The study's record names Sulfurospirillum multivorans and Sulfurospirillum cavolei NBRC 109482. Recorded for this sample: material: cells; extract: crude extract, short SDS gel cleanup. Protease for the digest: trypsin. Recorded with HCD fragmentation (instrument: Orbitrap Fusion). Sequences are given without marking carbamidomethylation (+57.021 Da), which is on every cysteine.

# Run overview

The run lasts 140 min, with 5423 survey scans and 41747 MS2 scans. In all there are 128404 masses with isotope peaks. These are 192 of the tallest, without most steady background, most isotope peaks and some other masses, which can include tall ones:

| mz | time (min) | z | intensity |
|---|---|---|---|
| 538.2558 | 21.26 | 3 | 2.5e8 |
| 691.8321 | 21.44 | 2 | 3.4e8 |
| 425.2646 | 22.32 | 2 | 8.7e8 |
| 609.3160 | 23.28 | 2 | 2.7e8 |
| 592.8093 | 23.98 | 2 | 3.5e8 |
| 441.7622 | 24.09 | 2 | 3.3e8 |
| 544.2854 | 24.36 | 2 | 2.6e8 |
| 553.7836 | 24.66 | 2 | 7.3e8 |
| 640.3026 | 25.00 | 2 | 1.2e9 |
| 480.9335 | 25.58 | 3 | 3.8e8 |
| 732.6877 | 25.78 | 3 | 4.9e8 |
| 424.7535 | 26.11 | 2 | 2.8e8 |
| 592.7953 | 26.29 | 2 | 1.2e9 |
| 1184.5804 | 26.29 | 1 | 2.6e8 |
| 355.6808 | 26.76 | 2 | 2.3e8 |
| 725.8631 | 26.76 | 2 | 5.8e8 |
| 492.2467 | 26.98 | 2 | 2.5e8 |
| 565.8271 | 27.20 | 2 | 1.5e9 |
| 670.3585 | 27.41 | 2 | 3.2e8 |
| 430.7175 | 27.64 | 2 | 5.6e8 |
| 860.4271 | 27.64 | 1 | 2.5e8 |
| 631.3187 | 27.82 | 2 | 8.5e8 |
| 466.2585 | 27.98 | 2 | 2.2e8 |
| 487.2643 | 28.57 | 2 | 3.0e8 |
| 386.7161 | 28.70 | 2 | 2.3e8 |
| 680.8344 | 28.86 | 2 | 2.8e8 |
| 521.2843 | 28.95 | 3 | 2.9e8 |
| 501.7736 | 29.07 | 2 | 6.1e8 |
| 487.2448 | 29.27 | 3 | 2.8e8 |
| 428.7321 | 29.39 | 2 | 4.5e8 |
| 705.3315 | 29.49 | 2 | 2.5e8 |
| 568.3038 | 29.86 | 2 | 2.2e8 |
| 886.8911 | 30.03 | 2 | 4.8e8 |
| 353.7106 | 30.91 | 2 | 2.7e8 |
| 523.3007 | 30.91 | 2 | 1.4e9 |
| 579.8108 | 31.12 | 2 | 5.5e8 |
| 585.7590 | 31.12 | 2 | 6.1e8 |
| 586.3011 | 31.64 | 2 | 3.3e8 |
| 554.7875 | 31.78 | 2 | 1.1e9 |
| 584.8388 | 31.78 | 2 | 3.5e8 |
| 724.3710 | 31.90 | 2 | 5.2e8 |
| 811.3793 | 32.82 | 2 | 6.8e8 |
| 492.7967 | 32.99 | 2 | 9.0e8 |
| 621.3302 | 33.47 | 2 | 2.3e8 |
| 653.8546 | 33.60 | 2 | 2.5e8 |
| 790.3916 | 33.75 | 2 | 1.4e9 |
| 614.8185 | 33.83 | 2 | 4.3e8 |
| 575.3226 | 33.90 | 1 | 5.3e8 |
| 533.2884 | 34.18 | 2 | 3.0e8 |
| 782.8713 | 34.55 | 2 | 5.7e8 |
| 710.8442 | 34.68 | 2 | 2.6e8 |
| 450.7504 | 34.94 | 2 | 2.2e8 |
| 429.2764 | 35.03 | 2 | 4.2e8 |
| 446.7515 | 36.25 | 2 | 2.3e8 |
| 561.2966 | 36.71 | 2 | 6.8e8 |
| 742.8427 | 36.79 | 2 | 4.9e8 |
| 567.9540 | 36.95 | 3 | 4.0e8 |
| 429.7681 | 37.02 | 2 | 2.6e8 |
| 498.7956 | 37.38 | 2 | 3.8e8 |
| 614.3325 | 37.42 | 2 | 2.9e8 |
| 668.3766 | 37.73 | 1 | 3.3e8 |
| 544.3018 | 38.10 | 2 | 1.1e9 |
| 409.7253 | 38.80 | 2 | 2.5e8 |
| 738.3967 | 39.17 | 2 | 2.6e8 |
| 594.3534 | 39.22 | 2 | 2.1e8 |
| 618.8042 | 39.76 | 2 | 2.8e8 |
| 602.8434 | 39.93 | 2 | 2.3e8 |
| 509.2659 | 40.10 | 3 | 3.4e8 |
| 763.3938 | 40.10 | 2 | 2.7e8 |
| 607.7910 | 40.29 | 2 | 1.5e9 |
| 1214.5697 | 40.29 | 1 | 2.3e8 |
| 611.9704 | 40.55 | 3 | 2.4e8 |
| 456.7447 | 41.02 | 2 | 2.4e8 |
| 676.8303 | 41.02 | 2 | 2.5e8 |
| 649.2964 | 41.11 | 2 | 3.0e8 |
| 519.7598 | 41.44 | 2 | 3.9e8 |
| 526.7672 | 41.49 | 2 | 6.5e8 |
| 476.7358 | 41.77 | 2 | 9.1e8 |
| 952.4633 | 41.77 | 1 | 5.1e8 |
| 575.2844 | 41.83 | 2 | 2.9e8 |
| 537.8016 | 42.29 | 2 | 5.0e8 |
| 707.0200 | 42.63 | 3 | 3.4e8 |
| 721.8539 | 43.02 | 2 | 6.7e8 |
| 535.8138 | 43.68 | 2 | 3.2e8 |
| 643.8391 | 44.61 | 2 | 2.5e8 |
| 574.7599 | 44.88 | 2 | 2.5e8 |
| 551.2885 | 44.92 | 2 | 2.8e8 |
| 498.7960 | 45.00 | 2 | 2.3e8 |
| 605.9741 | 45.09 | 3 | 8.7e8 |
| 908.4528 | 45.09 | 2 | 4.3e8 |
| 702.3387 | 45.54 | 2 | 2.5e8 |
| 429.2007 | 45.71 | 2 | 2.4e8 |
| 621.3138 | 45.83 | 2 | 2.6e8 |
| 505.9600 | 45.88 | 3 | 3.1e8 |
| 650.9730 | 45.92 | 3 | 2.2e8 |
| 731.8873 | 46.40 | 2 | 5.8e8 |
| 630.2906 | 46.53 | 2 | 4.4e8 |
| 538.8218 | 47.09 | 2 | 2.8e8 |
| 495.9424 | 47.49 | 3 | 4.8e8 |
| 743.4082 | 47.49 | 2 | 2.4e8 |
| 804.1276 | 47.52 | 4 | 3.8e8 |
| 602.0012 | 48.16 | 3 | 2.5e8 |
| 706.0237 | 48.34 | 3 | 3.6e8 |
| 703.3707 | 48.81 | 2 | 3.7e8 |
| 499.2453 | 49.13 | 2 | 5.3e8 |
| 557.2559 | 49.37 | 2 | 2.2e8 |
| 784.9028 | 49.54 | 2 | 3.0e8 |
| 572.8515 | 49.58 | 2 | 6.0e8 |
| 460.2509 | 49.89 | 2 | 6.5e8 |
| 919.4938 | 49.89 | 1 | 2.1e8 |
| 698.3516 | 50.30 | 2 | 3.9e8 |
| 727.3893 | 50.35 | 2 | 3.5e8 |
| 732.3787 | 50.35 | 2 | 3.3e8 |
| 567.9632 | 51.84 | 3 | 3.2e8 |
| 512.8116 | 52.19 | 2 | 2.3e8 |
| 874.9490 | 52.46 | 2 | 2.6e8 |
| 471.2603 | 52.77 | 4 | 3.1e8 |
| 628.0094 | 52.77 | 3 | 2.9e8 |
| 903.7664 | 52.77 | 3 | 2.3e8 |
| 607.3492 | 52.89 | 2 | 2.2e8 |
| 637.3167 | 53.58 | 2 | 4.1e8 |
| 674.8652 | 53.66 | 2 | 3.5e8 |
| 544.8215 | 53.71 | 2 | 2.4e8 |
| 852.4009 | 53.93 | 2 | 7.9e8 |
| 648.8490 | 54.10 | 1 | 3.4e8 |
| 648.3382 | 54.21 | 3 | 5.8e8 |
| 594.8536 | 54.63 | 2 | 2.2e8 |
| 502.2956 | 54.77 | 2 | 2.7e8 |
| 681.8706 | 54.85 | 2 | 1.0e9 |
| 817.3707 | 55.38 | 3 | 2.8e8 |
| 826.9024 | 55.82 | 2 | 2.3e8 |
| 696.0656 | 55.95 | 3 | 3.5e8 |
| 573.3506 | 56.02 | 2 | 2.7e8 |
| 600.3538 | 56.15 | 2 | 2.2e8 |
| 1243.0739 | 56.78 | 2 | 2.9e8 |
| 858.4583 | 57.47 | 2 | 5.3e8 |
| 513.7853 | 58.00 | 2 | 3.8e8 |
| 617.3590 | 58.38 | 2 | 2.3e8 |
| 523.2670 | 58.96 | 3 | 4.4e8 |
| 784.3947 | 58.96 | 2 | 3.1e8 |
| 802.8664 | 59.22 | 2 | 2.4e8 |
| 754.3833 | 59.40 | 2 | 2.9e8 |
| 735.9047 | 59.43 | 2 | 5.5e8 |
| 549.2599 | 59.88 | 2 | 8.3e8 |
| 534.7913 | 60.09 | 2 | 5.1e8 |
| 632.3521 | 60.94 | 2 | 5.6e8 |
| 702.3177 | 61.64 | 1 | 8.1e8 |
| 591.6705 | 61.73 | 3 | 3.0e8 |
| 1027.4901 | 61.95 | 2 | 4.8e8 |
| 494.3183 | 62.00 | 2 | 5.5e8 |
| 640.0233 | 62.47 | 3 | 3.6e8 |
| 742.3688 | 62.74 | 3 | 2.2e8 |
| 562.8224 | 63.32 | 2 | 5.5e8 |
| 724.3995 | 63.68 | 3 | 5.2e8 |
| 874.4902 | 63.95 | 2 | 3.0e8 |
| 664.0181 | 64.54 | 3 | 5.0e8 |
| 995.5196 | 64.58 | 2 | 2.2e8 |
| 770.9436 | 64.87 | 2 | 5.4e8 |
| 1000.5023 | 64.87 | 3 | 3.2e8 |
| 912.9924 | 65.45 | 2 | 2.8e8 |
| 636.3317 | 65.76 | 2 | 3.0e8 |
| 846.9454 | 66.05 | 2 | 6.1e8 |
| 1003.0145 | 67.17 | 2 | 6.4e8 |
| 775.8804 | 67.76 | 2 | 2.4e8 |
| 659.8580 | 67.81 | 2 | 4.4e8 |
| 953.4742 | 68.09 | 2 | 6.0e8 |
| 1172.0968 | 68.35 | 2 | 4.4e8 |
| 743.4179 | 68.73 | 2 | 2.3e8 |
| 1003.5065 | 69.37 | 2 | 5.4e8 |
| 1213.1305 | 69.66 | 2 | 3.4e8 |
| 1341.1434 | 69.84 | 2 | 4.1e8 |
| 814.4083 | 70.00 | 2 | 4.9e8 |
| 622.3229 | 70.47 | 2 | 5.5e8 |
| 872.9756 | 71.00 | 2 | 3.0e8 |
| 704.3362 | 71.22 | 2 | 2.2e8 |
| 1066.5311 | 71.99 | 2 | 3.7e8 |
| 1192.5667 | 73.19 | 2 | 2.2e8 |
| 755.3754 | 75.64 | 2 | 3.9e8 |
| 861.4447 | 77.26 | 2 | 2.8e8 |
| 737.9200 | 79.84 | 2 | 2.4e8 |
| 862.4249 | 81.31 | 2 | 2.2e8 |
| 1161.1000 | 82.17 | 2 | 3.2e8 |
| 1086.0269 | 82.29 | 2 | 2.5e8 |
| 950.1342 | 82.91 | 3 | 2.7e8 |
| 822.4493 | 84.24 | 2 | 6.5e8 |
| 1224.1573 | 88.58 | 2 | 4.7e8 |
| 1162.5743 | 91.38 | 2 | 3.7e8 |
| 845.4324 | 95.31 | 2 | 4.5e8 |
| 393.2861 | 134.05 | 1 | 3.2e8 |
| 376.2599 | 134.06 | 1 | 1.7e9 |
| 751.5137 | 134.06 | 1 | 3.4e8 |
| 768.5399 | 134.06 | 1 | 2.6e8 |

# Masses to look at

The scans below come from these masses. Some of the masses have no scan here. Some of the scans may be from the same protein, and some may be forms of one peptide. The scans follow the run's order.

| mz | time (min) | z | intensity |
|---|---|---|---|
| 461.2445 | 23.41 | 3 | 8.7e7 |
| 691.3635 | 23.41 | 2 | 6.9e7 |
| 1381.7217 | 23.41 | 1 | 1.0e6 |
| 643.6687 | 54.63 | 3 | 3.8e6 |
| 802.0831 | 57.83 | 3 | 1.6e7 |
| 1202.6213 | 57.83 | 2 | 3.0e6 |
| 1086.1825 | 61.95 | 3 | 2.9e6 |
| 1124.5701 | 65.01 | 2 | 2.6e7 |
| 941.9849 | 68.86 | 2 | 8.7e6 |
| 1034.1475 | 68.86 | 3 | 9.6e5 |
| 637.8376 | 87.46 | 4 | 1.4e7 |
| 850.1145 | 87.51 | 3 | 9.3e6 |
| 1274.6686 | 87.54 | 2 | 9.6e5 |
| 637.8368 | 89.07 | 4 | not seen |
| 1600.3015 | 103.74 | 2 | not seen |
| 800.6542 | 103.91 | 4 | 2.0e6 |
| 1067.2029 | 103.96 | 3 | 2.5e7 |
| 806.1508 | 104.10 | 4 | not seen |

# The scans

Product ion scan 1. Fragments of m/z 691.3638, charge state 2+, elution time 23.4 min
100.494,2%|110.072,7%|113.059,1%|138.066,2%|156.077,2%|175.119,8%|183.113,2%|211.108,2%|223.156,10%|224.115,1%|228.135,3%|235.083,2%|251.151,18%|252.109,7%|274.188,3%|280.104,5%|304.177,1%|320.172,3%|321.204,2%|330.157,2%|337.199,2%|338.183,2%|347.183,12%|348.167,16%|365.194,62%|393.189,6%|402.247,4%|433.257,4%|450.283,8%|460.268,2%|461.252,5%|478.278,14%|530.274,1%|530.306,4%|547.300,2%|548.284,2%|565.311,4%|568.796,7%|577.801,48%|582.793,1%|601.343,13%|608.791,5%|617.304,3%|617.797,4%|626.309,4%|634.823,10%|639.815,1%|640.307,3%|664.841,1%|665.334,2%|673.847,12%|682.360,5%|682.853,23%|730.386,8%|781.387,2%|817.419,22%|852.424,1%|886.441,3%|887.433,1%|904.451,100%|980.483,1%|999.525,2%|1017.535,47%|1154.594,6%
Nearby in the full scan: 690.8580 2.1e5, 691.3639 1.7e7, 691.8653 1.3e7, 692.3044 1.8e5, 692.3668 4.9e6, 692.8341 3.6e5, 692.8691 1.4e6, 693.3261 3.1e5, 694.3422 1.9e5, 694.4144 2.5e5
Top hit: LNHLSSEAQQVR 0.99
Interpreted peaks:
100.494,2% unassigned|110.072,7% imm(H)|113.059,1% unassigned|138.066,2% unassigned|156.077,2% unassigned|175.119,8% y1|183.113,2% unassigned|211.108,2% b2-NH3|223.156,10% int. HL-CO|224.115,1% int. NH-CO|228.135,3% b2|235.083,2% unassigned|251.151,18% int. HL|252.109,7% int. NH|274.188,3% y2|280.104,5% unassigned|304.177,1% unassigned|320.172,3% int. HLS-H2O|321.204,2% unassigned|330.157,2% unassigned|337.199,2% a3|338.183,2% int. HLS|347.183,12% b3-H2O|348.167,16% b3-NH3|365.194,62% b3|393.189,6% unassigned|402.247,4% y3|433.257,4% unassigned|450.283,8% a4|460.268,2% b4-H2O|461.252,5% b4-NH3|478.278,14% b4|530.274,1% unassigned|530.306,4% y4|547.300,2% b5-H2O|548.284,2% b5-NH3|565.311,4% b5|568.796,7% y10-H2O++|577.801,48% y10++|582.793,1% unassigned|601.343,13% y5|608.791,5% unassigned|617.304,3% unassigned|617.797,4% unassigned|626.309,4% y11-NH3++|634.823,10% y11++|639.815,1% unassigned|640.307,3% unassigned|664.841,1% unassigned|665.334,2% unassigned|673.847,12% unassigned|682.360,5% prec-H2O++|682.853,23% prec-NH3++|730.386,8% y6|781.387,2% b7|817.419,22% y7|852.424,1% b8|886.441,3% y8-H2O|887.433,1% unassigned|904.451,100% y8|980.483,1% b9|999.525,2% y9-H2O|1017.535,47% y9|1154.594,6% y10

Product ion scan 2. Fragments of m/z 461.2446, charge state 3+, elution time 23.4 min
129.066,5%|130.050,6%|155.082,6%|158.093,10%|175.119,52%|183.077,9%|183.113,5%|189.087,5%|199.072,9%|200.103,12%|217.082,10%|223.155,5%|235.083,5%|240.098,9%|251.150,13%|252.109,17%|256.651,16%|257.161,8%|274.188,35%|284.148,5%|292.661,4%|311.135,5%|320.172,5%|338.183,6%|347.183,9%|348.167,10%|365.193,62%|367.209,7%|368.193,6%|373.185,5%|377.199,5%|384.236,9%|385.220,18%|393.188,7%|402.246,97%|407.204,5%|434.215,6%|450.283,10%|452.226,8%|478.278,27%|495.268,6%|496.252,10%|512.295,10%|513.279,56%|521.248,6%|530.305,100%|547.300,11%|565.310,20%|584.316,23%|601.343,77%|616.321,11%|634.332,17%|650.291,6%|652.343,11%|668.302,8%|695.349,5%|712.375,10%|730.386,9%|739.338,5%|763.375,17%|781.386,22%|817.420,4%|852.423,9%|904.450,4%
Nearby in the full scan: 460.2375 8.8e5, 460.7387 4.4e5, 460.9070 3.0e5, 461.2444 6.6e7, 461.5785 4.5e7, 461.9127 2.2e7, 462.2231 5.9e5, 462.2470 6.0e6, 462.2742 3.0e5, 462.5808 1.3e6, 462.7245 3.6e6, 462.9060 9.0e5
Same neutral mass as scan 1, at another charge and at about the same time. Shared peaks include that scan's y1, y2, y3, y4, y5, y6, y7 and y8.
Top hit: LNHLSSEAQQVR 0.99
Interpreted peaks:
129.066,5% unassigned|130.050,6% unassigned|155.082,6% unassigned|158.093,10% y1-NH3|175.119,52% y1|183.077,9% unassigned|183.113,5% unassigned|189.087,5% int. SE-CO|199.072,9% int. SE-H2O|200.103,12% int. AQ|217.082,10% int. SE|223.155,5% int. HL-CO|235.083,5% unassigned|240.098,9% unassigned|251.150,13% int. HL|252.109,17% int. NH|256.651,16% unassigned|257.161,8% y2-NH3|274.188,35% y2|284.148,5% unassigned|292.661,4% y5-NH3++|311.135,5% unassigned|320.172,5% int. HLS-H2O|338.183,6% int. HLS|347.183,9% b3-H2O|348.167,10% b3-NH3|365.193,62% b3|367.209,7% unassigned|368.193,6% unassigned|373.185,5% unassigned|377.199,5% unassigned|384.236,9% y3-H2O|385.220,18% y3-NH3|393.188,7% unassigned|402.246,97% y3|407.204,5% unassigned|434.215,6% unassigned|450.283,10% a4|452.226,8% int. NHLS|478.278,27% b4|495.268,6% unassigned|496.252,10% unassigned|512.295,10% y4-H2O|513.279,56% y4-NH3|521.248,6% unassigned|530.305,100% y4|547.300,11% b5-H2O|565.310,20% b5|584.316,23% y5-NH3|601.343,77% y5|616.321,11% unassigned|634.332,17% b6-H2O|650.291,6% unassigned|652.343,11% b6|668.302,8% unassigned|695.349,5% unassigned|712.375,10% y6-H2O|730.386,9% y6|739.338,5% unassigned|763.375,17% b7-H2O|781.386,22% b7|817.420,4% y7|852.423,9% b8|904.450,4% y8

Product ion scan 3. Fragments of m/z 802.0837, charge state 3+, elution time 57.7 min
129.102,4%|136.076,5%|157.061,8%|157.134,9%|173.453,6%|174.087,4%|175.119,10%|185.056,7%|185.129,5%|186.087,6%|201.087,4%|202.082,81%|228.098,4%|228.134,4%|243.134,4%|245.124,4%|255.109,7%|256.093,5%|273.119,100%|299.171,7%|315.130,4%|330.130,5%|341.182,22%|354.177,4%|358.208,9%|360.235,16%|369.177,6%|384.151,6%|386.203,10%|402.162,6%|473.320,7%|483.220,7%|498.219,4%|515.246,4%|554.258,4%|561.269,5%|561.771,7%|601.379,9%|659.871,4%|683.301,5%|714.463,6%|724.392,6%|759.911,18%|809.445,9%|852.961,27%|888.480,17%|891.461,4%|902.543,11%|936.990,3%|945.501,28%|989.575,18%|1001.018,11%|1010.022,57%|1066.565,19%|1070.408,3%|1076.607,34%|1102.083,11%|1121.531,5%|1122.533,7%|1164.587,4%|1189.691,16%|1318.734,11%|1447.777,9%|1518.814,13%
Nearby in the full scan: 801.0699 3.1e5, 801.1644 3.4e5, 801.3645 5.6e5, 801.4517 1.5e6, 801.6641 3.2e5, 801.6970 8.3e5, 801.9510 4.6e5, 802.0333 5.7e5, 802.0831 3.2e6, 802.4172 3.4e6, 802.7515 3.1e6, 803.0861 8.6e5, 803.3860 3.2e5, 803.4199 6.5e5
Top hit: SNAIENASVAEELSSTSLQIGKR 0.80; or SNALENASVAEELSSTSLQIGKR 0.15
The sequence fits with Ile and with Leu.
Interpreted peaks, assuming the first:
129.102,4% unassigned|136.076,5% unassigned|157.061,8% unassigned|157.134,9% int. AI-CO|173.453,6% unassigned|174.087,4% a2|175.119,10% y1|185.056,7% b2-NH3|185.129,5% int. AI|186.087,6% int. NA|201.087,4% int. AE|202.082,81% b2|228.098,4% unassigned|228.134,4% unassigned|243.134,4% int. IE|245.124,4% a3|255.109,7% b3-H2O|256.093,5% b3-NH3|273.119,100% b3|299.171,7% int. NAI|315.130,4% int. ENA|330.130,5% int. AEE|341.182,22% unassigned|354.177,4% unassigned|358.208,9% a4|360.235,16% y3|369.177,6% b4-NH3|384.151,6% unassigned|386.203,10% b4|402.162,6% int. ENAS|473.320,7% y4|483.220,7% unassigned|498.219,4% b5-NH3|515.246,4% b5|554.258,4% unassigned|561.269,5% unassigned|561.771,7% unassigned|601.379,9% y5|659.871,4% y12++|683.301,5% b7-NH3|714.463,6% y6|724.392,6% y13++|759.911,18% y14++|809.445,9% y15++|852.961,27% y16++|888.480,17% y17++|891.461,4% unassigned|902.543,11% y8|936.990,3% y18-NH3++|945.501,28% y18++|989.575,18% y9|1001.018,11% y19-H2O++|1010.022,57% y19++|1066.565,19% y20++|1070.408,3% unassigned|1076.607,34% y10|1102.083,11% y21++|1121.531,5% unassigned|1122.533,7% unassigned|1164.587,4% unassigned|1189.691,16% y11|1318.734,11% y12|1447.777,9% y13|1518.814,13% y14

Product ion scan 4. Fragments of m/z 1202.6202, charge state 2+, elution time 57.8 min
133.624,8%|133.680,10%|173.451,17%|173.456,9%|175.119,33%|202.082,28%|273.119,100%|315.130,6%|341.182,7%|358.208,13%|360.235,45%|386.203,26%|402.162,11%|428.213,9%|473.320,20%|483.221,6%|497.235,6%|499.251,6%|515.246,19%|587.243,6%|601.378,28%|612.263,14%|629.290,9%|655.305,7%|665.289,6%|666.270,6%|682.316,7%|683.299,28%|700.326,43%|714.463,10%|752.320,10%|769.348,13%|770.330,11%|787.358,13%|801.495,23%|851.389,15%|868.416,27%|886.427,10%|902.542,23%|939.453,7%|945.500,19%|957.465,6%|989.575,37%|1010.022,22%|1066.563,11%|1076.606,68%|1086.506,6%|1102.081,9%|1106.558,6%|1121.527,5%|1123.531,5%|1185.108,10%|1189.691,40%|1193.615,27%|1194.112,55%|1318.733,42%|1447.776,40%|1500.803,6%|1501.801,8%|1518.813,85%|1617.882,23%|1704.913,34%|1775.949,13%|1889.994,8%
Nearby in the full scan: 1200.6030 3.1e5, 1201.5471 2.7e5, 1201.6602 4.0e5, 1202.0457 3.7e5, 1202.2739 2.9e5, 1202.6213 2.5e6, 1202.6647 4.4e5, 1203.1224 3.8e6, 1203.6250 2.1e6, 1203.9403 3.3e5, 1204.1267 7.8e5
Top hit: SNAIENASVAEELSSTSLQIGKR 0.80; or SNALENASVAEELSSTSLQIGKR 0.15
The sequence fits with Ile and with Leu.
Interpreted peaks, assuming the first:
133.624,8% unassigned|133.680,10% unassigned|173.451,17% unassigned|173.456,9% unassigned|175.119,33% y1|202.082,28% b2|273.119,100% b3|315.130,6% int. ENA|341.182,7% unassigned|358.208,13% a4|360.235,45% y3|386.203,26% b4|402.162,11% int. ENAS|428.213,9% int. NAIE|473.320,20% y4|483.221,6% unassigned|497.235,6% b5-H2O|499.251,6% unassigned|515.246,19% b5|587.243,6% unassigned|601.378,28% y5|612.263,14% b6-NH3|629.290,9% b6|655.305,7% unassigned|665.289,6% unassigned|666.270,6% unassigned|682.316,7% b7-H2O|683.299,28% b7-NH3|700.326,43% b7|714.463,10% y6|752.320,10% unassigned|769.348,13% b8-H2O|770.330,11% b8-NH3|787.358,13% b8|801.495,23% y7|851.389,15% unassigned|868.416,27% b9-H2O|886.427,10% b9|902.542,23% y8|939.453,7% b10-H2O|945.500,19% y18++|957.465,6% b10|989.575,37% y9|1010.022,22% y19++|1066.563,11% y20++|1076.606,68% y10|1086.506,6% b11|1102.081,9% y21++|1106.558,6% b22-H2O++|1121.527,5% unassigned|1123.531,5% unassigned|1185.108,10% unassigned|1189.691,40% y11|1193.615,27% prec-H2O++|1194.112,55% prec-NH3++|1318.733,42% y12|1447.776,40% y13|1500.803,6% y14-H2O|1501.801,8% y14-H2O iso1|1518.813,85% y14|1617.882,23% y15|1704.913,34% y16|1775.949,13% y17|1889.994,8% y18

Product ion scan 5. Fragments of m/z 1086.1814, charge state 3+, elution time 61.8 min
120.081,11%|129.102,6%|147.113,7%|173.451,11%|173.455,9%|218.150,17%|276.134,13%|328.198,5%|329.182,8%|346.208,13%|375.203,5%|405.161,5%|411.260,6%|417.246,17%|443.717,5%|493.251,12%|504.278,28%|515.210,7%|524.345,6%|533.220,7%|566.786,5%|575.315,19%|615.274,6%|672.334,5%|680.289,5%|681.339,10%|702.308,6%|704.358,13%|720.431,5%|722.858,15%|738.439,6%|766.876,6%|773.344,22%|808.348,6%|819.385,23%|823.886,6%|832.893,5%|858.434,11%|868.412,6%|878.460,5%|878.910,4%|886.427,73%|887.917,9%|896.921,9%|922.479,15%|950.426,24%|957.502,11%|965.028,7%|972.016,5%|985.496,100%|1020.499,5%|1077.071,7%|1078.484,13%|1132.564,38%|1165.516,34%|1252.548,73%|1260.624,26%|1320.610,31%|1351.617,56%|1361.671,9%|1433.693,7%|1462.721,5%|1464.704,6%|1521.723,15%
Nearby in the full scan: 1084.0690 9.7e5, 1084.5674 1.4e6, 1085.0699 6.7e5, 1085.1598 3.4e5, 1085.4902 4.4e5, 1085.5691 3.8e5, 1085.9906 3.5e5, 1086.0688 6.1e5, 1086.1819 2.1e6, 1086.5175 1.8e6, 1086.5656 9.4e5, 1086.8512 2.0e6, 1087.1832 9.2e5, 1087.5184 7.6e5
Top hit: RAEEESAIVFQTTSDAGIVSSQMDEASAQAK 0.99
Interpreted peaks:
120.081,11% imm(F)|129.102,6% y1-H2O|147.113,7% y1|173.451,11% unassigned|173.455,9% unassigned|218.150,17% y2|276.134,13% int. FQ|328.198,5% y3-H2O|329.182,8% y3-NH3|346.208,13% y3|375.203,5% int. VFQ|405.161,5% int. TTSD|411.260,6% unassigned|417.246,17% y4|443.717,5% b8++|493.251,12% b9++|504.278,28% y5|515.210,7% unassigned|524.345,6% unassigned|533.220,7% unassigned|566.786,5% b10++|575.315,19% y6|615.274,6% b5|672.334,5% b12-H2O++|680.289,5% unassigned|681.339,10% b12++|702.308,6% b6|704.358,13% y7|720.431,5% unassigned|722.858,15% b13-H2O++|738.439,6% unassigned|766.876,6% unassigned|773.344,22% b7|808.348,6% unassigned|819.385,23% y8|823.886,6% b15-H2O++|832.893,5% b15++|858.434,11% a8|868.412,6% b16++|878.460,5% unassigned|878.910,4% unassigned|886.427,73% b8|887.917,9% b17-H2O++|896.921,9% b17++|922.479,15% unassigned|950.426,24% y9|957.502,11% a9|965.028,7% unassigned|972.016,5% unassigned|985.496,100% b9|1020.499,5% unassigned|1077.071,7% unassigned|1078.484,13% y10|1132.564,38% b10|1165.516,34% y11|1252.548,73% y12|1260.624,26% b11|1320.610,31% unassigned|1351.617,56% y13|1361.671,9% b12|1433.693,7% unassigned|1462.721,5% b13|1464.704,6% y14|1521.723,15% y15

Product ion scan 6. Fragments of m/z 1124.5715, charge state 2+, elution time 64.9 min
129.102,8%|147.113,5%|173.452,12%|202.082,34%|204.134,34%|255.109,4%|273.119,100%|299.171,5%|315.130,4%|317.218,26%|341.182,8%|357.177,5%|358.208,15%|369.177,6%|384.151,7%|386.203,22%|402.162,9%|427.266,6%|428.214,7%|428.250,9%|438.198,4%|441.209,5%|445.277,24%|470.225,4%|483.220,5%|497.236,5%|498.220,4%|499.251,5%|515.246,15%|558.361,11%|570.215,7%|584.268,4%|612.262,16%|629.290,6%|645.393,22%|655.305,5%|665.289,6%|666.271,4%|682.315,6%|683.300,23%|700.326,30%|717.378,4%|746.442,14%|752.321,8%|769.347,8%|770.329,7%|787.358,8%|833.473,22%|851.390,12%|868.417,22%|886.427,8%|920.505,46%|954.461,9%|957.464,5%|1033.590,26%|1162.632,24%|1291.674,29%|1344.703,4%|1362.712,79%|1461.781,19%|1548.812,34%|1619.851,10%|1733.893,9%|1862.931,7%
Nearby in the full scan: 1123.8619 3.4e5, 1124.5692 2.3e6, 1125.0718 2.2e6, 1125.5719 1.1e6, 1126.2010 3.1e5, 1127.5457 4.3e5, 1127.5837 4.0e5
Top hit: SNAIENASVAEELSSTSLQIGK 0.80; or SNALENASVAEELSSTSLQIGK 0.15
The sequence fits with Ile and with Leu.
Interpreted peaks, assuming the first:
129.102,8% y1-H2O|147.113,5% y1|173.452,12% unassigned|202.082,34% b2|204.134,34% y2|255.109,4% b3-H2O|273.119,100% b3|299.171,5% int. NAI|315.130,4% int. ENA|317.218,26% y3|341.182,8% unassigned|357.177,5% int. IEN|358.208,15% a4|369.177,6% b4-NH3|384.151,7% unassigned|386.203,22% b4|402.162,9% int. ENAS|427.266,6% y4-H2O|428.214,7% int. NAIE|428.250,9% y4-NH3|438.198,4% unassigned|441.209,5% unassigned|445.277,24% y4|470.225,4% unassigned|483.220,5% unassigned|497.236,5% b5-H2O|498.220,4% b5-NH3|499.251,5% unassigned|515.246,15% b5|558.361,11% y5|570.215,7% unassigned|584.268,4% unassigned|612.262,16% b6-NH3|629.290,6% b6|645.393,22% y6|655.305,5% unassigned|665.289,6% unassigned|666.271,4% unassigned|682.315,6% b7-H2O|683.300,23% b7-NH3|700.326,30% b7|717.378,4% unassigned|746.442,14% y7|752.321,8% unassigned|769.347,8% b8-H2O|770.329,7% b8-NH3|787.358,8% b8|833.473,22% y8|851.390,12% unassigned|868.417,22% b9-H2O|886.427,8% b9|920.505,46% y9|954.461,9% unassigned|957.464,5% b10|1033.590,26% y10|1162.632,24% y11|1291.674,29% y12|1344.703,4% y13-H2O|1362.712,79% y13|1461.781,19% y14|1548.812,34% y15|1619.851,10% y16|1733.893,9% y17|1862.931,7% y18

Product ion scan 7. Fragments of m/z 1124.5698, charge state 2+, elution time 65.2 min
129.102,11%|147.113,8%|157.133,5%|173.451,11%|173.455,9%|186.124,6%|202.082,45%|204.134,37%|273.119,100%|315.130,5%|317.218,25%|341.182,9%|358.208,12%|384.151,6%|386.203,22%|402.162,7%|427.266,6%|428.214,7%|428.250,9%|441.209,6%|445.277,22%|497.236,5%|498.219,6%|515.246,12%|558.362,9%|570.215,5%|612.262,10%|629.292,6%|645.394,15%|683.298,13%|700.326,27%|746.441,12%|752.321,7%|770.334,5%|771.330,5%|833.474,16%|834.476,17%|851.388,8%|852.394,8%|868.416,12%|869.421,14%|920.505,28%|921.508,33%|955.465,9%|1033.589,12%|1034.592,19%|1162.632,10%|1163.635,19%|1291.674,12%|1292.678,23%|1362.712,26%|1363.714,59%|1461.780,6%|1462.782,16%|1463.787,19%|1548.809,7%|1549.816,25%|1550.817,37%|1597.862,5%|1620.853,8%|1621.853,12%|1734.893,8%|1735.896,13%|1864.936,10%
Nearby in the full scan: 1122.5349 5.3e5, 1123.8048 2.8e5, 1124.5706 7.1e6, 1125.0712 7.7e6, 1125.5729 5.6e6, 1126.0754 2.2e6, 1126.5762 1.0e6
Top hit: SNAIENASVAEELSSTSLQIGK 0.80; or SNALENASVAEELSSTSLQIGK 0.15
The sequence fits with Ile and with Leu.
Interpreted peaks, assuming the first:
129.102,11% y1-H2O|147.113,8% y1|157.133,5% unassigned|173.451,11% unassigned|173.455,9% unassigned|186.124,6% y2-H2O|202.082,45% b2|204.134,37% y2|273.119,100% b3|315.130,5% int. ENA|317.218,25% y3|341.182,9% unassigned|358.208,12% a4|384.151,6% unassigned|386.203,22% b4|402.162,7% int. ENAS|427.266,6% y4-H2O|428.214,7% int. NAIE|428.250,9% y4-NH3|441.209,6% unassigned|445.277,22% y4|497.236,5% b5-H2O|498.219,6% b5-NH3|515.246,12% b5|558.362,9% y5|570.215,5% unassigned|612.262,10% b6-NH3|629.292,6% b6|645.394,15% y6|683.298,13% b7-NH3|700.326,27% b7|746.441,12% y7|752.321,7% unassigned|770.334,5% b8-NH3|771.330,5% b8-NH3 iso1|833.474,16% y8|834.476,17% unassigned|851.388,8% unassigned|852.394,8% unassigned|868.416,12% b9-H2O|869.421,14% unassigned|920.505,28% y9|921.508,33% unassigned|955.465,9% unassigned|1033.589,12% y10|1034.592,19% unassigned|1162.632,10% y11|1163.635,19% unassigned|1291.674,12% y12|1292.678,23% unassigned|1362.712,26% y13|1363.714,59% unassigned|1461.780,6% y14|1462.782,16% unassigned|1463.787,19% unassigned|1548.809,7% y15|1549.816,25% unassigned|1550.817,37% unassigned|1597.862,5% unassigned|1620.853,8% unassigned|1621.853,12% unassigned|1734.893,8% unassigned|1735.896,13% unassigned|1864.936,10% unassigned

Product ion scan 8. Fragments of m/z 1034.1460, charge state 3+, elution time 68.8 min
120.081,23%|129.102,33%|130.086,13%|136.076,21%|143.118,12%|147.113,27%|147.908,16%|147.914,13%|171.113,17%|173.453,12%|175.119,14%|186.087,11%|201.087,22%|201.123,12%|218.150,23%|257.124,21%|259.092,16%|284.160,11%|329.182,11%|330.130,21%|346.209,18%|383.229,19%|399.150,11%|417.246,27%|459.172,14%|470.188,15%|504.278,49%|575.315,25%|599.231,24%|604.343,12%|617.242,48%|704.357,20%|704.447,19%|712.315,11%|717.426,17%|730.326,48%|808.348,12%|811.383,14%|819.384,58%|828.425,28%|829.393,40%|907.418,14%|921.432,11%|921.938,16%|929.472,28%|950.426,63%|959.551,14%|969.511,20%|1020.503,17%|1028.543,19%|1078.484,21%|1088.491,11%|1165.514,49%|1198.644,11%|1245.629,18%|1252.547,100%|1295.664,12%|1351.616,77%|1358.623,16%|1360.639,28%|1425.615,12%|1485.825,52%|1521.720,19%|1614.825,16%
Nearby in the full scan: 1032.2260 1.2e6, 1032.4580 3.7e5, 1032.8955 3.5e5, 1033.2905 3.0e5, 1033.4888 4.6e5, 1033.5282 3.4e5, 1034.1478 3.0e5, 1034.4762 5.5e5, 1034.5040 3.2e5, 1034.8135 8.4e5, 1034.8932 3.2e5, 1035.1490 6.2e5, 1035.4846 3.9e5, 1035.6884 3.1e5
Against scan 5, this peptide measures about 156.11 Da lighter. Recurring here: scan 5's y7, y8, y9, y10, y11, y12, y13 and y15. Moved by the same mass: that scan's b5 to 459.172 (b4 here), b7 to 617.242 (b6 here), b8 to 730.326 (b7 here), b9 to 829.393 (b8 here).
Top hit: AEEESAIVFQTTSDAGIVSSQMDEASAQAK 0.99
Interpreted peaks:
120.081,23% imm(F)|129.102,33% y1-H2O|130.086,13% y1-NH3|136.076,21% unassigned|143.118,12% int. GI-CO|147.113,27% y1|147.908,16% unassigned|147.914,13% unassigned|171.113,17% int. GI|173.453,12% unassigned|175.119,14% unassigned|186.087,11% unassigned|201.087,22% b2|201.123,12% y2-NH3|218.150,23% y2|257.124,21% unassigned|259.092,16% int. EE|284.160,11% unassigned|329.182,11% y3-NH3|330.130,21% b3|346.209,18% y3|383.229,19% unassigned|399.150,11% unassigned|417.246,27% y4|459.172,14% b4|470.188,15% unassigned|504.278,49% y5|575.315,25% y6|599.231,24% b6-H2O|604.343,12% unassigned|617.242,48% b6|704.357,20% y7|704.447,19% unassigned|712.315,11% b7-H2O|717.426,17% unassigned|730.326,48% b7|808.348,12% unassigned|811.383,14% b8-H2O|819.384,58% y8|828.425,28% unassigned|829.393,40% b8|907.418,14% unassigned|921.432,11% unassigned|921.938,16% unassigned|929.472,28% unassigned|950.426,63% y9|959.551,14% unassigned|969.511,20% unassigned|1020.503,17% unassigned|1028.543,19% unassigned|1078.484,21% y10|1088.491,11% unassigned|1165.514,49% y11|1198.644,11% unassigned|1245.629,18% unassigned|1252.547,100% y12|1295.664,12% unassigned|1351.616,77% y13|1358.623,16% unassigned|1360.639,28% unassigned|1425.615,12% unassigned|1485.825,52% unassigned|1521.720,19% y15|1614.825,16% unassigned

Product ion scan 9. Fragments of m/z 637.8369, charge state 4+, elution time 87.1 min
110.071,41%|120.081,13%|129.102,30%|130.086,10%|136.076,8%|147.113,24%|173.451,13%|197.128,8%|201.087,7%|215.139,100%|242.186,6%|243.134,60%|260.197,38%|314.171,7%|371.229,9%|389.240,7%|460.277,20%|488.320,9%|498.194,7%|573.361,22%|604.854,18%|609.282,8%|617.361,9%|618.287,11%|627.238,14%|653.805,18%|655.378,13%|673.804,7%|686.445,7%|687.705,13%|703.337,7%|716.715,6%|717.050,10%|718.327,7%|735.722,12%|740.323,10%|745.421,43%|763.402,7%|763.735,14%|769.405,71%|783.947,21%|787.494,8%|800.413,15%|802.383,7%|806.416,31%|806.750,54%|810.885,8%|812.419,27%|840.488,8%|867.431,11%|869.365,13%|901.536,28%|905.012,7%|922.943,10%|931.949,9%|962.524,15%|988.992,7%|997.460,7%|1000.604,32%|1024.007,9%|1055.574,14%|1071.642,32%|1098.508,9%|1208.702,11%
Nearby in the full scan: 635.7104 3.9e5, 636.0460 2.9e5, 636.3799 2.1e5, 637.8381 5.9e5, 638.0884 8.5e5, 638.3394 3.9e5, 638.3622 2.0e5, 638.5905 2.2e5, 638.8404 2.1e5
Top hit: IETGSHDEISGITHAVNTLLAELK 0.99
Interpreted peaks:
110.071,41% imm(H)|120.081,13% unassigned|129.102,30% y1-H2O|130.086,10% y1-NH3|136.076,8% unassigned|147.113,24% y1|173.451,13% unassigned|197.128,8% unassigned|201.087,7% int. AE|215.139,100% a2|242.186,6% y2-H2O|243.134,60% b2|260.197,38% y2|314.171,7% int. LAE|371.229,9% y3-H2O|389.240,7% y3|460.277,20% y4|488.320,9% unassigned|498.194,7% unassigned|573.361,22% y5|604.854,18% y11++|609.282,8% unassigned|617.361,9% unassigned|618.287,11% unassigned|627.238,14% unassigned|653.805,18% unassigned|655.378,13% y12++|673.804,7% unassigned|686.445,7% y6|687.705,13% y19+++|703.337,7% unassigned|716.715,6% y20+++|717.050,10% y20+++ iso1|718.327,7% unassigned|735.722,12% y21+++|740.323,10% b7|745.421,43% unassigned|763.402,7% unassigned|763.735,14% unassigned|769.405,71% y22+++|783.947,21% y15++|787.494,8% y7|800.413,15% unassigned|802.383,7% unassigned|806.416,31% unassigned|806.750,54% unassigned|810.885,8% unassigned|812.419,27% y23+++|840.488,8% y16++|867.431,11% unassigned|869.365,13% b8|901.536,28% y8|905.012,7% y17++|922.943,10% b18-H2O++|931.949,9% b18++|962.524,15% y18++|988.992,7% unassigned|997.460,7% unassigned|1000.604,32% y9|1024.007,9% unassigned|1055.574,14% unassigned|1071.642,32% y10|1098.508,9% unassigned|1208.702,11% y11

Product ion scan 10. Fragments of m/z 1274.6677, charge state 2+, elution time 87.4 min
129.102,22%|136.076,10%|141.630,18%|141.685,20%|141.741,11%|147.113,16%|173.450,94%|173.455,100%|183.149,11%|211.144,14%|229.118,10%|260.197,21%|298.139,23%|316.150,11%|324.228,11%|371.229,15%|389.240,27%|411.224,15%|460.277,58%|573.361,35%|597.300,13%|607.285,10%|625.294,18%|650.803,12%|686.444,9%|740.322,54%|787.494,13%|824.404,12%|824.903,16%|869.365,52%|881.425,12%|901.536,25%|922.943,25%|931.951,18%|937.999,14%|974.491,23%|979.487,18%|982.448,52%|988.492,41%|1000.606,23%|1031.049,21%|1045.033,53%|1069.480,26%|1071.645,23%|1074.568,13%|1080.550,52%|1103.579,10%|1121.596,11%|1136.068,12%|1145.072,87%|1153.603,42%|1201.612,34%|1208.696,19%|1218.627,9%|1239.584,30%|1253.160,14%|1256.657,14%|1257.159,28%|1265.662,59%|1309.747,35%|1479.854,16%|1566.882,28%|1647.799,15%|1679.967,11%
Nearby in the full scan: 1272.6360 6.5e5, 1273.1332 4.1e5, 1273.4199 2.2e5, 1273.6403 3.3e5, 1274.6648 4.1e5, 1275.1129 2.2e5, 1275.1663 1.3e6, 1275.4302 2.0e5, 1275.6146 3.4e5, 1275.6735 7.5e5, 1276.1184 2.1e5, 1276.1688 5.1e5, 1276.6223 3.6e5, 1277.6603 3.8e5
Same neutral mass as scan 9, at another charge and at about the same time. Recurring here: that scan's y4, y5, y6, y7, y8, y9, y10 and y11.
Top hit: IETGSHDEISGITHAVNTLLAELK 0.99
Interpreted peaks:
129.102,22% y1-H2O|136.076,10% unassigned|141.630,18% unassigned|141.685,20% unassigned|141.741,11% unassigned|147.113,16% y1|173.450,94% unassigned|173.455,100% unassigned|183.149,11% unassigned|211.144,14% unassigned|229.118,10% unassigned|260.197,21% y2|298.139,23% unassigned|316.150,11% unassigned|324.228,11% unassigned|371.229,15% y3-H2O|389.240,27% y3|411.224,15% unassigned|460.277,58% y4|573.361,35% y5|597.300,13% a6|607.285,10% b6-H2O|625.294,18% b6|650.803,12% unassigned|686.444,9% y6|740.322,54% b7|787.494,13% y7|824.404,12% b16++|824.903,16% b16++ iso1|869.365,52% b8|881.425,12% b17++|901.536,25% y8|922.943,25% b18-H2O++|931.951,18% b18++|937.999,14% unassigned|974.491,23% unassigned|979.487,18% b19-H2O++|982.448,52% b9|988.492,41% b19++|1000.606,23% y9|1031.049,21% y19++|1045.033,53% b20++|1069.480,26% b10|1071.645,23% y10|1074.568,13% y20++|1080.550,52% b21++|1103.579,10% unassigned|1121.596,11% unassigned|1136.068,12% b22-H2O++|1145.072,87% b22++|1153.603,42% y22++|1201.612,34% b23++|1208.696,19% y11|1218.627,9% unassigned|1239.584,30% b12|1253.160,14% unassigned|1256.657,14% unassigned|1257.159,28% unassigned|1265.662,59% prec-H2O++|1309.747,35% y12|1479.854,16% y14|1566.882,28% y15|1647.799,15% b16|1679.967,11% y16

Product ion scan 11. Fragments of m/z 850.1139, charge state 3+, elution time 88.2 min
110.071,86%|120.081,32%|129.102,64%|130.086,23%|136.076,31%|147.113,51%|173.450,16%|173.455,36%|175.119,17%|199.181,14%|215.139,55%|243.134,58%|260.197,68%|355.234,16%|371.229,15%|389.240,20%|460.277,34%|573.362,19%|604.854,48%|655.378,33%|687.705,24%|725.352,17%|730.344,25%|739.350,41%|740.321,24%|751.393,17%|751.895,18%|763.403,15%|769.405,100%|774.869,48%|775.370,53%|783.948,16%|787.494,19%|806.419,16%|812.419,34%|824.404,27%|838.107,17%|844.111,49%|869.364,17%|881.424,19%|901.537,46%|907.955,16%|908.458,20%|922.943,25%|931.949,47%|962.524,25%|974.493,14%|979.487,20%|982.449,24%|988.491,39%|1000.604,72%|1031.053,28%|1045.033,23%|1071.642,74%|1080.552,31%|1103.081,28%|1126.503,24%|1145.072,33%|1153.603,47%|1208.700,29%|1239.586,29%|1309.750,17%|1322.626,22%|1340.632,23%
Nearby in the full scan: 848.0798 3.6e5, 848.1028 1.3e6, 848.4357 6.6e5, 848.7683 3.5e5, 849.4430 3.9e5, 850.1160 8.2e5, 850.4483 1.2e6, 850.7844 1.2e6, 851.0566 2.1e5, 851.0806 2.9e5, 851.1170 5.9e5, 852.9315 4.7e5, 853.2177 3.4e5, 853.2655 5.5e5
Same neutral mass as scan 10, at another charge. Recurring here: that scan's y7, y8, y9, y10, y11, y12, y19++ and y22++.
Top hit: IETGSHDEISGITHAVNTLLAELK 0.99
Interpreted peaks:
110.071,86% imm(H)|120.081,32% unassigned|129.102,64% y1-H2O|130.086,23% y1-NH3|136.076,31% unassigned|147.113,51% y1|173.450,16% unassigned|173.455,36% unassigned|175.119,17% unassigned|199.181,14% unassigned|215.139,55% a2|243.134,58% b2|260.197,68% y2|355.234,16% unassigned|371.229,15% y3-H2O|389.240,20% y3|460.277,34% y4|573.362,19% y5|604.854,48% y11++|655.378,33% y12++|687.705,24% unassigned|725.352,17% unassigned|730.344,25% b14-H2O++|739.350,41% b14++|740.321,24% b7|751.393,17% unassigned|751.895,18% unassigned|763.403,15% unassigned|769.405,100% y22+++|774.869,48% b15++|775.370,53% b15++ iso1|783.948,16% y15++|787.494,19% y7|806.419,16% unassigned|812.419,34% y23+++|824.404,27% b16++|838.107,17% unassigned|844.111,49% prec-H2O+++|869.364,17% b8|881.424,19% b17++|901.537,46% y8|907.955,16% unassigned|908.458,20% unassigned|922.943,25% b18-H2O++|931.949,47% b18++|962.524,25% y18++|974.493,14% unassigned|979.487,20% b19-H2O++|982.449,24% b9|988.491,39% b19++|1000.604,72% y9|1031.053,28% y19++|1045.033,23% b20++|1071.642,74% y10|1080.552,31% b21++|1103.081,28% y21++|1126.503,24% b11|1145.072,33% b22++|1153.603,47% y22++|1208.700,29% y11|1239.586,29% b12|1309.750,17% y12|1322.626,22% b13-H2O|1340.632,23% b13

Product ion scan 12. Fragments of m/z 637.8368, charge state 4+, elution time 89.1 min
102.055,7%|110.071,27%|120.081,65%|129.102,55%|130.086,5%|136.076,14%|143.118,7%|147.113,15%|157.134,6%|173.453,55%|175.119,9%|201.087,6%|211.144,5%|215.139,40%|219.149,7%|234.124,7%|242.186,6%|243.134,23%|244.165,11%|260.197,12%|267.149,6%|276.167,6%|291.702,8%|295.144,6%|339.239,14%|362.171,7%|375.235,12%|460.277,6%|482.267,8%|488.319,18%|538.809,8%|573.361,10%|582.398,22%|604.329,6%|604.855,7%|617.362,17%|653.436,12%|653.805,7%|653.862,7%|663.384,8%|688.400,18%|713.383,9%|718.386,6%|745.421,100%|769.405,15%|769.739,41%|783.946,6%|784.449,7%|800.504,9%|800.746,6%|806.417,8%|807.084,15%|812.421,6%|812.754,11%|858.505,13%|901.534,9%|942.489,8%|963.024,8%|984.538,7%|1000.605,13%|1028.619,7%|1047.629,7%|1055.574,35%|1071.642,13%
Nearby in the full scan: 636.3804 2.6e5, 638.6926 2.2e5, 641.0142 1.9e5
Same precursor as scan 9, but 2 min later. Recurring here: that scan's y5, y8, y9, y10, y11++, y15++, y22+++ and y23+++.
Top hit: IETGSHDEISGITHAVNTLLAELK 0.90
Interpreted peaks:
102.055,7% imm(E)|110.071,27% imm(H)|120.081,65% unassigned|129.102,55% y1-H2O|130.086,5% y1-NH3|136.076,14% unassigned|143.118,7% unassigned|147.113,15% y1|157.134,6% unassigned|173.453,55% unassigned|175.119,9% unassigned|201.087,6% unassigned|211.144,5% unassigned|215.139,40% a2|219.149,7% unassigned|234.124,7% unassigned|242.186,6% y2-H2O|243.134,23% b2|244.165,11% unassigned|260.197,12% y2|267.149,6% unassigned|276.167,6% unassigned|291.702,8% unassigned|295.144,6% unassigned|339.239,14% unassigned|362.171,7% unassigned|375.235,12% unassigned|460.277,6% y4|482.267,8% unassigned|488.319,18% unassigned|538.809,8% unassigned|573.361,10% y5|582.398,22% unassigned|604.329,6% unassigned|604.855,7% y11++|617.362,17% unassigned|653.436,12% unassigned|653.805,7% unassigned|653.862,7% unassigned|663.384,8% unassigned|688.400,18% unassigned|713.383,9% unassigned|718.386,6% unassigned|745.421,100% unassigned|769.405,15% y22+++|769.739,41% y22+++ iso1|783.946,6% y15++|784.449,7% y15++ iso1|800.504,9% unassigned|800.746,6% unassigned|806.417,8% unassigned|807.084,15% unassigned|812.421,6% y23+++|812.754,11% y23+++ iso1|858.505,13% unassigned|901.534,9% y8|942.489,8% unassigned|963.024,8% unassigned|984.538,7% unassigned|1000.605,13% y9|1028.619,7% unassigned|1047.629,7% unassigned|1055.574,35% unassigned|1071.642,13% y10

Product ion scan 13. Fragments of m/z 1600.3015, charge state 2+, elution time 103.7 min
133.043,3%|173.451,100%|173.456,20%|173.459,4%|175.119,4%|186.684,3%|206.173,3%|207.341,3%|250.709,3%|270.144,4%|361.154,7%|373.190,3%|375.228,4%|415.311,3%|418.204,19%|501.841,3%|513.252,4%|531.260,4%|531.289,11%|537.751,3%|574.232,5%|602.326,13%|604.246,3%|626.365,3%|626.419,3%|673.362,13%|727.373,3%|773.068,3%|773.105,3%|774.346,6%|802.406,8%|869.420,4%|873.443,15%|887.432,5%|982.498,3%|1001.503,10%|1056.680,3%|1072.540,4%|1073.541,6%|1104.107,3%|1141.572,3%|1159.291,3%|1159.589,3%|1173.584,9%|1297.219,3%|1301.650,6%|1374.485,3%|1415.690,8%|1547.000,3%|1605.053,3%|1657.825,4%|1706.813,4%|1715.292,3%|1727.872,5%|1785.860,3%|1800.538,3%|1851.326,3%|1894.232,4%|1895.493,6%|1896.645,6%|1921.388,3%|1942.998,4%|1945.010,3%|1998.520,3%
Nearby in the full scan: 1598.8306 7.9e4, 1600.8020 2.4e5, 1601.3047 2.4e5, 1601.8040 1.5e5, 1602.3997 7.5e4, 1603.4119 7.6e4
Top hit: SLCVAQDLLEETIAQLNQTAQAEAAINER 0.99
Interpreted peaks:
133.043,3% imm(C(cam))|173.451,100% unassigned|173.456,20% unassigned|173.459,4% unassigned|175.119,4% y1|186.684,3% unassigned|206.173,3% unassigned|207.341,3% unassigned|250.709,3% unassigned|270.144,4% unassigned|361.154,7% b3|373.190,3% int. LCV|375.228,4% unassigned|415.311,3% unassigned|418.204,19% y3|501.841,3% unassigned|513.252,4% b5-H2O|531.260,4% b5|531.289,11% y4|537.751,3% unassigned|574.232,5% unassigned|602.326,13% y5|604.246,3% unassigned|626.365,3% unassigned|626.419,3% unassigned|673.362,13% y6|727.373,3% unassigned|773.068,3% unassigned|773.105,3% unassigned|774.346,6% b7|802.406,8% y7|869.420,4% b8-H2O|873.443,15% y8|887.432,5% b8|982.498,3% b9-H2O|1001.503,10% y9|1056.680,3% unassigned|1072.540,4% y10|1073.541,6% y10 iso1|1104.107,3% unassigned|1141.572,3% unassigned|1159.291,3% unassigned|1159.589,3% unassigned|1173.584,9% y11|1297.219,3% unassigned|1301.650,6% y12|1374.485,3% unassigned|1415.690,8% y13|1547.000,3% unassigned|1605.053,3% unassigned|1657.825,4% unassigned|1706.813,4% unassigned|1715.292,3% unassigned|1727.872,5% y16|1785.860,3% unassigned|1800.538,3% unassigned|1851.326,3% unassigned|1894.232,4% unassigned|1895.493,6% unassigned|1896.645,6% unassigned|1921.388,3% unassigned|1942.998,4% unassigned|1945.010,3% unassigned|1998.520,3% unassigned

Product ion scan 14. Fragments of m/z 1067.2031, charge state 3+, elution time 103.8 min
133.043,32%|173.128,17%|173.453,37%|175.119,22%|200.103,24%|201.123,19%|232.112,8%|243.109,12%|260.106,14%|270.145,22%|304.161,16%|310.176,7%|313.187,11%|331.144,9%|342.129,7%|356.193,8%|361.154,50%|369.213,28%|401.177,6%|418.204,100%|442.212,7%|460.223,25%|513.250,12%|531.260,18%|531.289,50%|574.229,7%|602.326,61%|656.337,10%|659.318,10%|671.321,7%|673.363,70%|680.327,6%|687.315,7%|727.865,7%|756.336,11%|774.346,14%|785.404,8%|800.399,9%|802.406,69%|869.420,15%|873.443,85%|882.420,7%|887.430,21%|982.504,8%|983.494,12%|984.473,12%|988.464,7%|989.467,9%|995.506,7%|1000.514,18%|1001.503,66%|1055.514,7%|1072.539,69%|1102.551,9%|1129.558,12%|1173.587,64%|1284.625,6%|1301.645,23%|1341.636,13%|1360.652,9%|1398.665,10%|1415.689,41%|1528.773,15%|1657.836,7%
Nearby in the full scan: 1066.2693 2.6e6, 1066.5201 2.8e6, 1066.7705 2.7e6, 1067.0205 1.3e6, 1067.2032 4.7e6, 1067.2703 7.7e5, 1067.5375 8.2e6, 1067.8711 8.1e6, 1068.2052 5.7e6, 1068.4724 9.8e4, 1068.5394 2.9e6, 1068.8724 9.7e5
Same neutral mass as scan 13, at another charge and at about the same time. Recurring here: scan 13's y6, y7, y8, y9, y10, y11, y12 and y13.
Top hit: SLCVAQDLLEETIAQLNQTAQAEAAINER 0.99
Interpreted peaks:
133.043,32% imm(C(cam))|173.128,17% a2|173.453,37% unassigned|175.119,22% y1|200.103,24% int. AQ|201.123,19% b2|232.112,8% int. CV-CO|243.109,12% int. NQ|260.106,14% int. CV|270.145,22% unassigned|304.161,16% y2|310.176,7% unassigned|313.187,11% int. IAQ|331.144,9% int. CVA|342.129,7% unassigned|356.193,8% int. QLN|361.154,50% b3|369.213,28% unassigned|401.177,6% y3-NH3|418.204,100% y3|442.212,7% b4-H2O|460.223,25% b4|513.250,12% b5-H2O|531.260,18% b5|531.289,50% y4|574.229,7% unassigned|602.326,61% y5|656.337,10% y6-NH3|659.318,10% b6|671.321,7% unassigned|673.363,70% y6|680.327,6% unassigned|687.315,7% unassigned|727.865,7% unassigned|756.336,11% b7-H2O|774.346,14% b7|785.404,8% unassigned|800.399,9% unassigned|802.406,69% y7|869.420,15% b8-H2O|873.443,85% y8|882.420,7% unassigned|887.430,21% b8|982.504,8% b9-H2O|983.494,12% b9-NH3|984.473,12% y9-NH3|988.464,7% unassigned|989.467,9% unassigned|995.506,7% unassigned|1000.514,18% b9|1001.503,66% y9|1055.514,7% y10-NH3|1072.539,69% y10|1102.551,9% unassigned|1129.558,12% b10|1173.587,64% y11|1284.625,6% y12-NH3|1301.645,23% y12|1341.636,13% b12-H2O|1360.652,9% unassigned|1398.665,10% y13-NH3|1415.689,41% y13|1528.773,15% y14|1657.836,7% unassigned

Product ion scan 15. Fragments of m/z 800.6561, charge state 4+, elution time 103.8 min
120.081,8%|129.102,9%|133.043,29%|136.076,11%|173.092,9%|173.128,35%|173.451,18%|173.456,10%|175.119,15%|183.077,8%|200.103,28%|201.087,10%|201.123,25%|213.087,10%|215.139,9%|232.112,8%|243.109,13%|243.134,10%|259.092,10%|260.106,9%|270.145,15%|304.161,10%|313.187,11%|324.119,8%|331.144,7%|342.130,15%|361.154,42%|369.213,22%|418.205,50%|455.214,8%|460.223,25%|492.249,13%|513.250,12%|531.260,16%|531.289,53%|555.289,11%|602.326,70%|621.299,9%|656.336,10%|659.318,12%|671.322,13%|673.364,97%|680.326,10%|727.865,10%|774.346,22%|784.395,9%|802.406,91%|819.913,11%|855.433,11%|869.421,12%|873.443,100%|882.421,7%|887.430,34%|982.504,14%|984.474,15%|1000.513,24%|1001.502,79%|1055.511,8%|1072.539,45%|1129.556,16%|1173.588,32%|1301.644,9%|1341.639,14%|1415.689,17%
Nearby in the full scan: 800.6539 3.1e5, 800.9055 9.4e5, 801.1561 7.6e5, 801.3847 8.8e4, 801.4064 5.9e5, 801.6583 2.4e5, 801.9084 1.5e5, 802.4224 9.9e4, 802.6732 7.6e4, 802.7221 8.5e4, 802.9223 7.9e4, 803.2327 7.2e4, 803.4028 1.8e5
The same neutral mass as scan 13, at another charge and at about the same time. Recurring here: scan 13's y6, y7, y8, y9, y10, y11, y12 and y13.
Top hit: SLCVAQDLLEETIAQLNQTAQAEAAINER 0.99
Interpreted peaks:
120.081,8% unassigned|129.102,9% unassigned|133.043,29% imm(C(cam))|136.076,11% unassigned|173.092,9% int. TA|173.128,35% a2|173.451,18% unassigned|173.456,10% unassigned|175.119,15% y1|183.077,8% int. AE-H2O|200.103,28% int. AQ|201.087,10% int. AE|201.123,25% b2|213.087,10% unassigned|215.139,9% int. TI|232.112,8% int. CV-CO|243.109,13% int. NQ|243.134,10% int. LE|259.092,10% int. EE|260.106,9% int. CV|270.145,15% unassigned|304.161,10% y2|313.187,11% int. IAQ|324.119,8% unassigned|331.144,7% int. CVA|342.130,15% unassigned|361.154,42% b3|369.213,22% unassigned|418.205,50% y3|455.214,8% unassigned|460.223,25% b4|492.249,13% y9-H2O++|513.250,12% b5-H2O|531.260,16% b5|531.289,53% y4|555.289,11% unassigned|602.326,70% y5|621.299,9% unassigned|656.336,10% y6-NH3|659.318,12% b6|671.322,13% unassigned|673.364,97% y6|680.326,10% unassigned|727.865,10% unassigned|774.346,22% b7|784.395,9% y7-H2O|802.406,91% y7|819.913,11% y15-H2O++|855.433,11% y8-H2O|869.421,12% b8-H2O|873.443,100% y8|882.421,7% unassigned|887.430,34% b8|982.504,14% b9-H2O|984.474,15% y9-NH3|1000.513,24% b9|1001.502,79% y9|1055.511,8% y10-NH3|1072.539,45% y10|1129.556,16% b10|1173.588,32% y11|1301.644,9% y12|1341.639,14% b12-H2O|1415.689,17% y13

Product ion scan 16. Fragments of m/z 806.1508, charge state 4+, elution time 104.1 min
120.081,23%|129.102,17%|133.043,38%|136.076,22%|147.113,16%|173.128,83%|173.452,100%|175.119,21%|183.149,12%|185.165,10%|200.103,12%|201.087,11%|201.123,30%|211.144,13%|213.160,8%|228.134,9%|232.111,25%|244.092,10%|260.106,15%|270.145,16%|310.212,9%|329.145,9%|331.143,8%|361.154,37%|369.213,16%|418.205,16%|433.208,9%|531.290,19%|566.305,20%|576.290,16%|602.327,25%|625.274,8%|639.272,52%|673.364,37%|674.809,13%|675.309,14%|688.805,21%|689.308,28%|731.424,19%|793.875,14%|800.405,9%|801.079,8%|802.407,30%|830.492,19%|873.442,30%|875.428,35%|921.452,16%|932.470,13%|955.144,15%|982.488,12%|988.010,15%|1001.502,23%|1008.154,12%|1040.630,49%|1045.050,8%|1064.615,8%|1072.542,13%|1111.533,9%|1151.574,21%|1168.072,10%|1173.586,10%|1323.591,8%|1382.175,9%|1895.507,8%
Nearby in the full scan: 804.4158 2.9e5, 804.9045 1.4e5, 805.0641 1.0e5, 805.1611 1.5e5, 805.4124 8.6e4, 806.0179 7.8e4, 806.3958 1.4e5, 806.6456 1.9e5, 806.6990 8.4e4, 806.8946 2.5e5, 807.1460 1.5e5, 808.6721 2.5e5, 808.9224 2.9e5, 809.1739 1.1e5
Top hit: no peptide assigned

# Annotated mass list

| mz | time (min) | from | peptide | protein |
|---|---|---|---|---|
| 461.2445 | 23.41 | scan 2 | LNHLSSEAQQVR | Methyl-accepting chemotaxis protein (A0AA86DXJ5) |
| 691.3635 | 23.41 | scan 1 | LNHLSSEAQQVR | Methyl-accepting chemotaxis protein (A0AA86DXJ5) |
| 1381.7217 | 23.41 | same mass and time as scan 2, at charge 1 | LNHLSSEAQQVR | Methyl-accepting chemotaxis protein (A0AA86DXJ5) |
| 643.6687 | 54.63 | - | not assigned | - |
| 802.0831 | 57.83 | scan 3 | SNAIENASVAEELSSTSLQIGKR (I or L uncertain) | Methyl-accepting chemotaxis protein (A0AA86DXJ5) |
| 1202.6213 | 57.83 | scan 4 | SNAIENASVAEELSSTSLQIGKR (I or L uncertain) | Methyl-accepting chemotaxis protein (A0AA86DXJ5) |
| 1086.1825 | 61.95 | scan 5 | RAEEESAIVFQTTSDAGIVSSQMDEASAQAK | Methyl-accepting chemotaxis protein (A0AA86DXJ5) |
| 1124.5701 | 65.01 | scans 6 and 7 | SNAIENASVAEELSSTSLQIGK (I or L uncertain) | Methyl-accepting chemotaxis protein (A0AA86DXJ5) |
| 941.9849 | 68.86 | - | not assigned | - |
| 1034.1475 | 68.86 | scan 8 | AEEESAIVFQTTSDAGIVSSQMDEASAQAK | Methyl-accepting chemotaxis protein (A0AA86DXJ5) |
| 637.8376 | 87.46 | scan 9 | IETGSHDEISGITHAVNTLLAELK | Methyl-accepting chemotaxis protein (A0AA86DXJ5) |
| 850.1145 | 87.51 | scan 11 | IETGSHDEISGITHAVNTLLAELK | Methyl-accepting chemotaxis protein (A0AA86DXJ5) |
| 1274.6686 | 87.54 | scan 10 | IETGSHDEISGITHAVNTLLAELK | Methyl-accepting chemotaxis protein (A0AA86DXJ5) |
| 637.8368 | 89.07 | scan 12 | IETGSHDEISGITHAVNTLLAELK | Methyl-accepting chemotaxis protein (A0AA86DXJ5) |
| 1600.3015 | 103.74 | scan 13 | SLCVAQDLLEETIAQLNQTAQAEAAINER | Methyl-accepting chemotaxis protein (A0AA86DXJ5) |
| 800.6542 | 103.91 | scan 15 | SLCVAQDLLEETIAQLNQTAQAEAAINER | Methyl-accepting chemotaxis protein (A0AA86DXJ5) |
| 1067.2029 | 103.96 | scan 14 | SLCVAQDLLEETIAQLNQTAQAEAAINER | Methyl-accepting chemotaxis protein (A0AA86DXJ5) |
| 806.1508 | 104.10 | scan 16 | not assigned | - |

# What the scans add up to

- Scans 1, 2, 3, 4, 5, 6, 7, 8, 9, 10, 11, 12, 13, 14 and 15: 7 peptides of Methyl-accepting chemotaxis protein (SMUL_0810, A0AA86DXJ5). These scans cover residues 231-254, 262-314 and 326-366 of its 537 residues.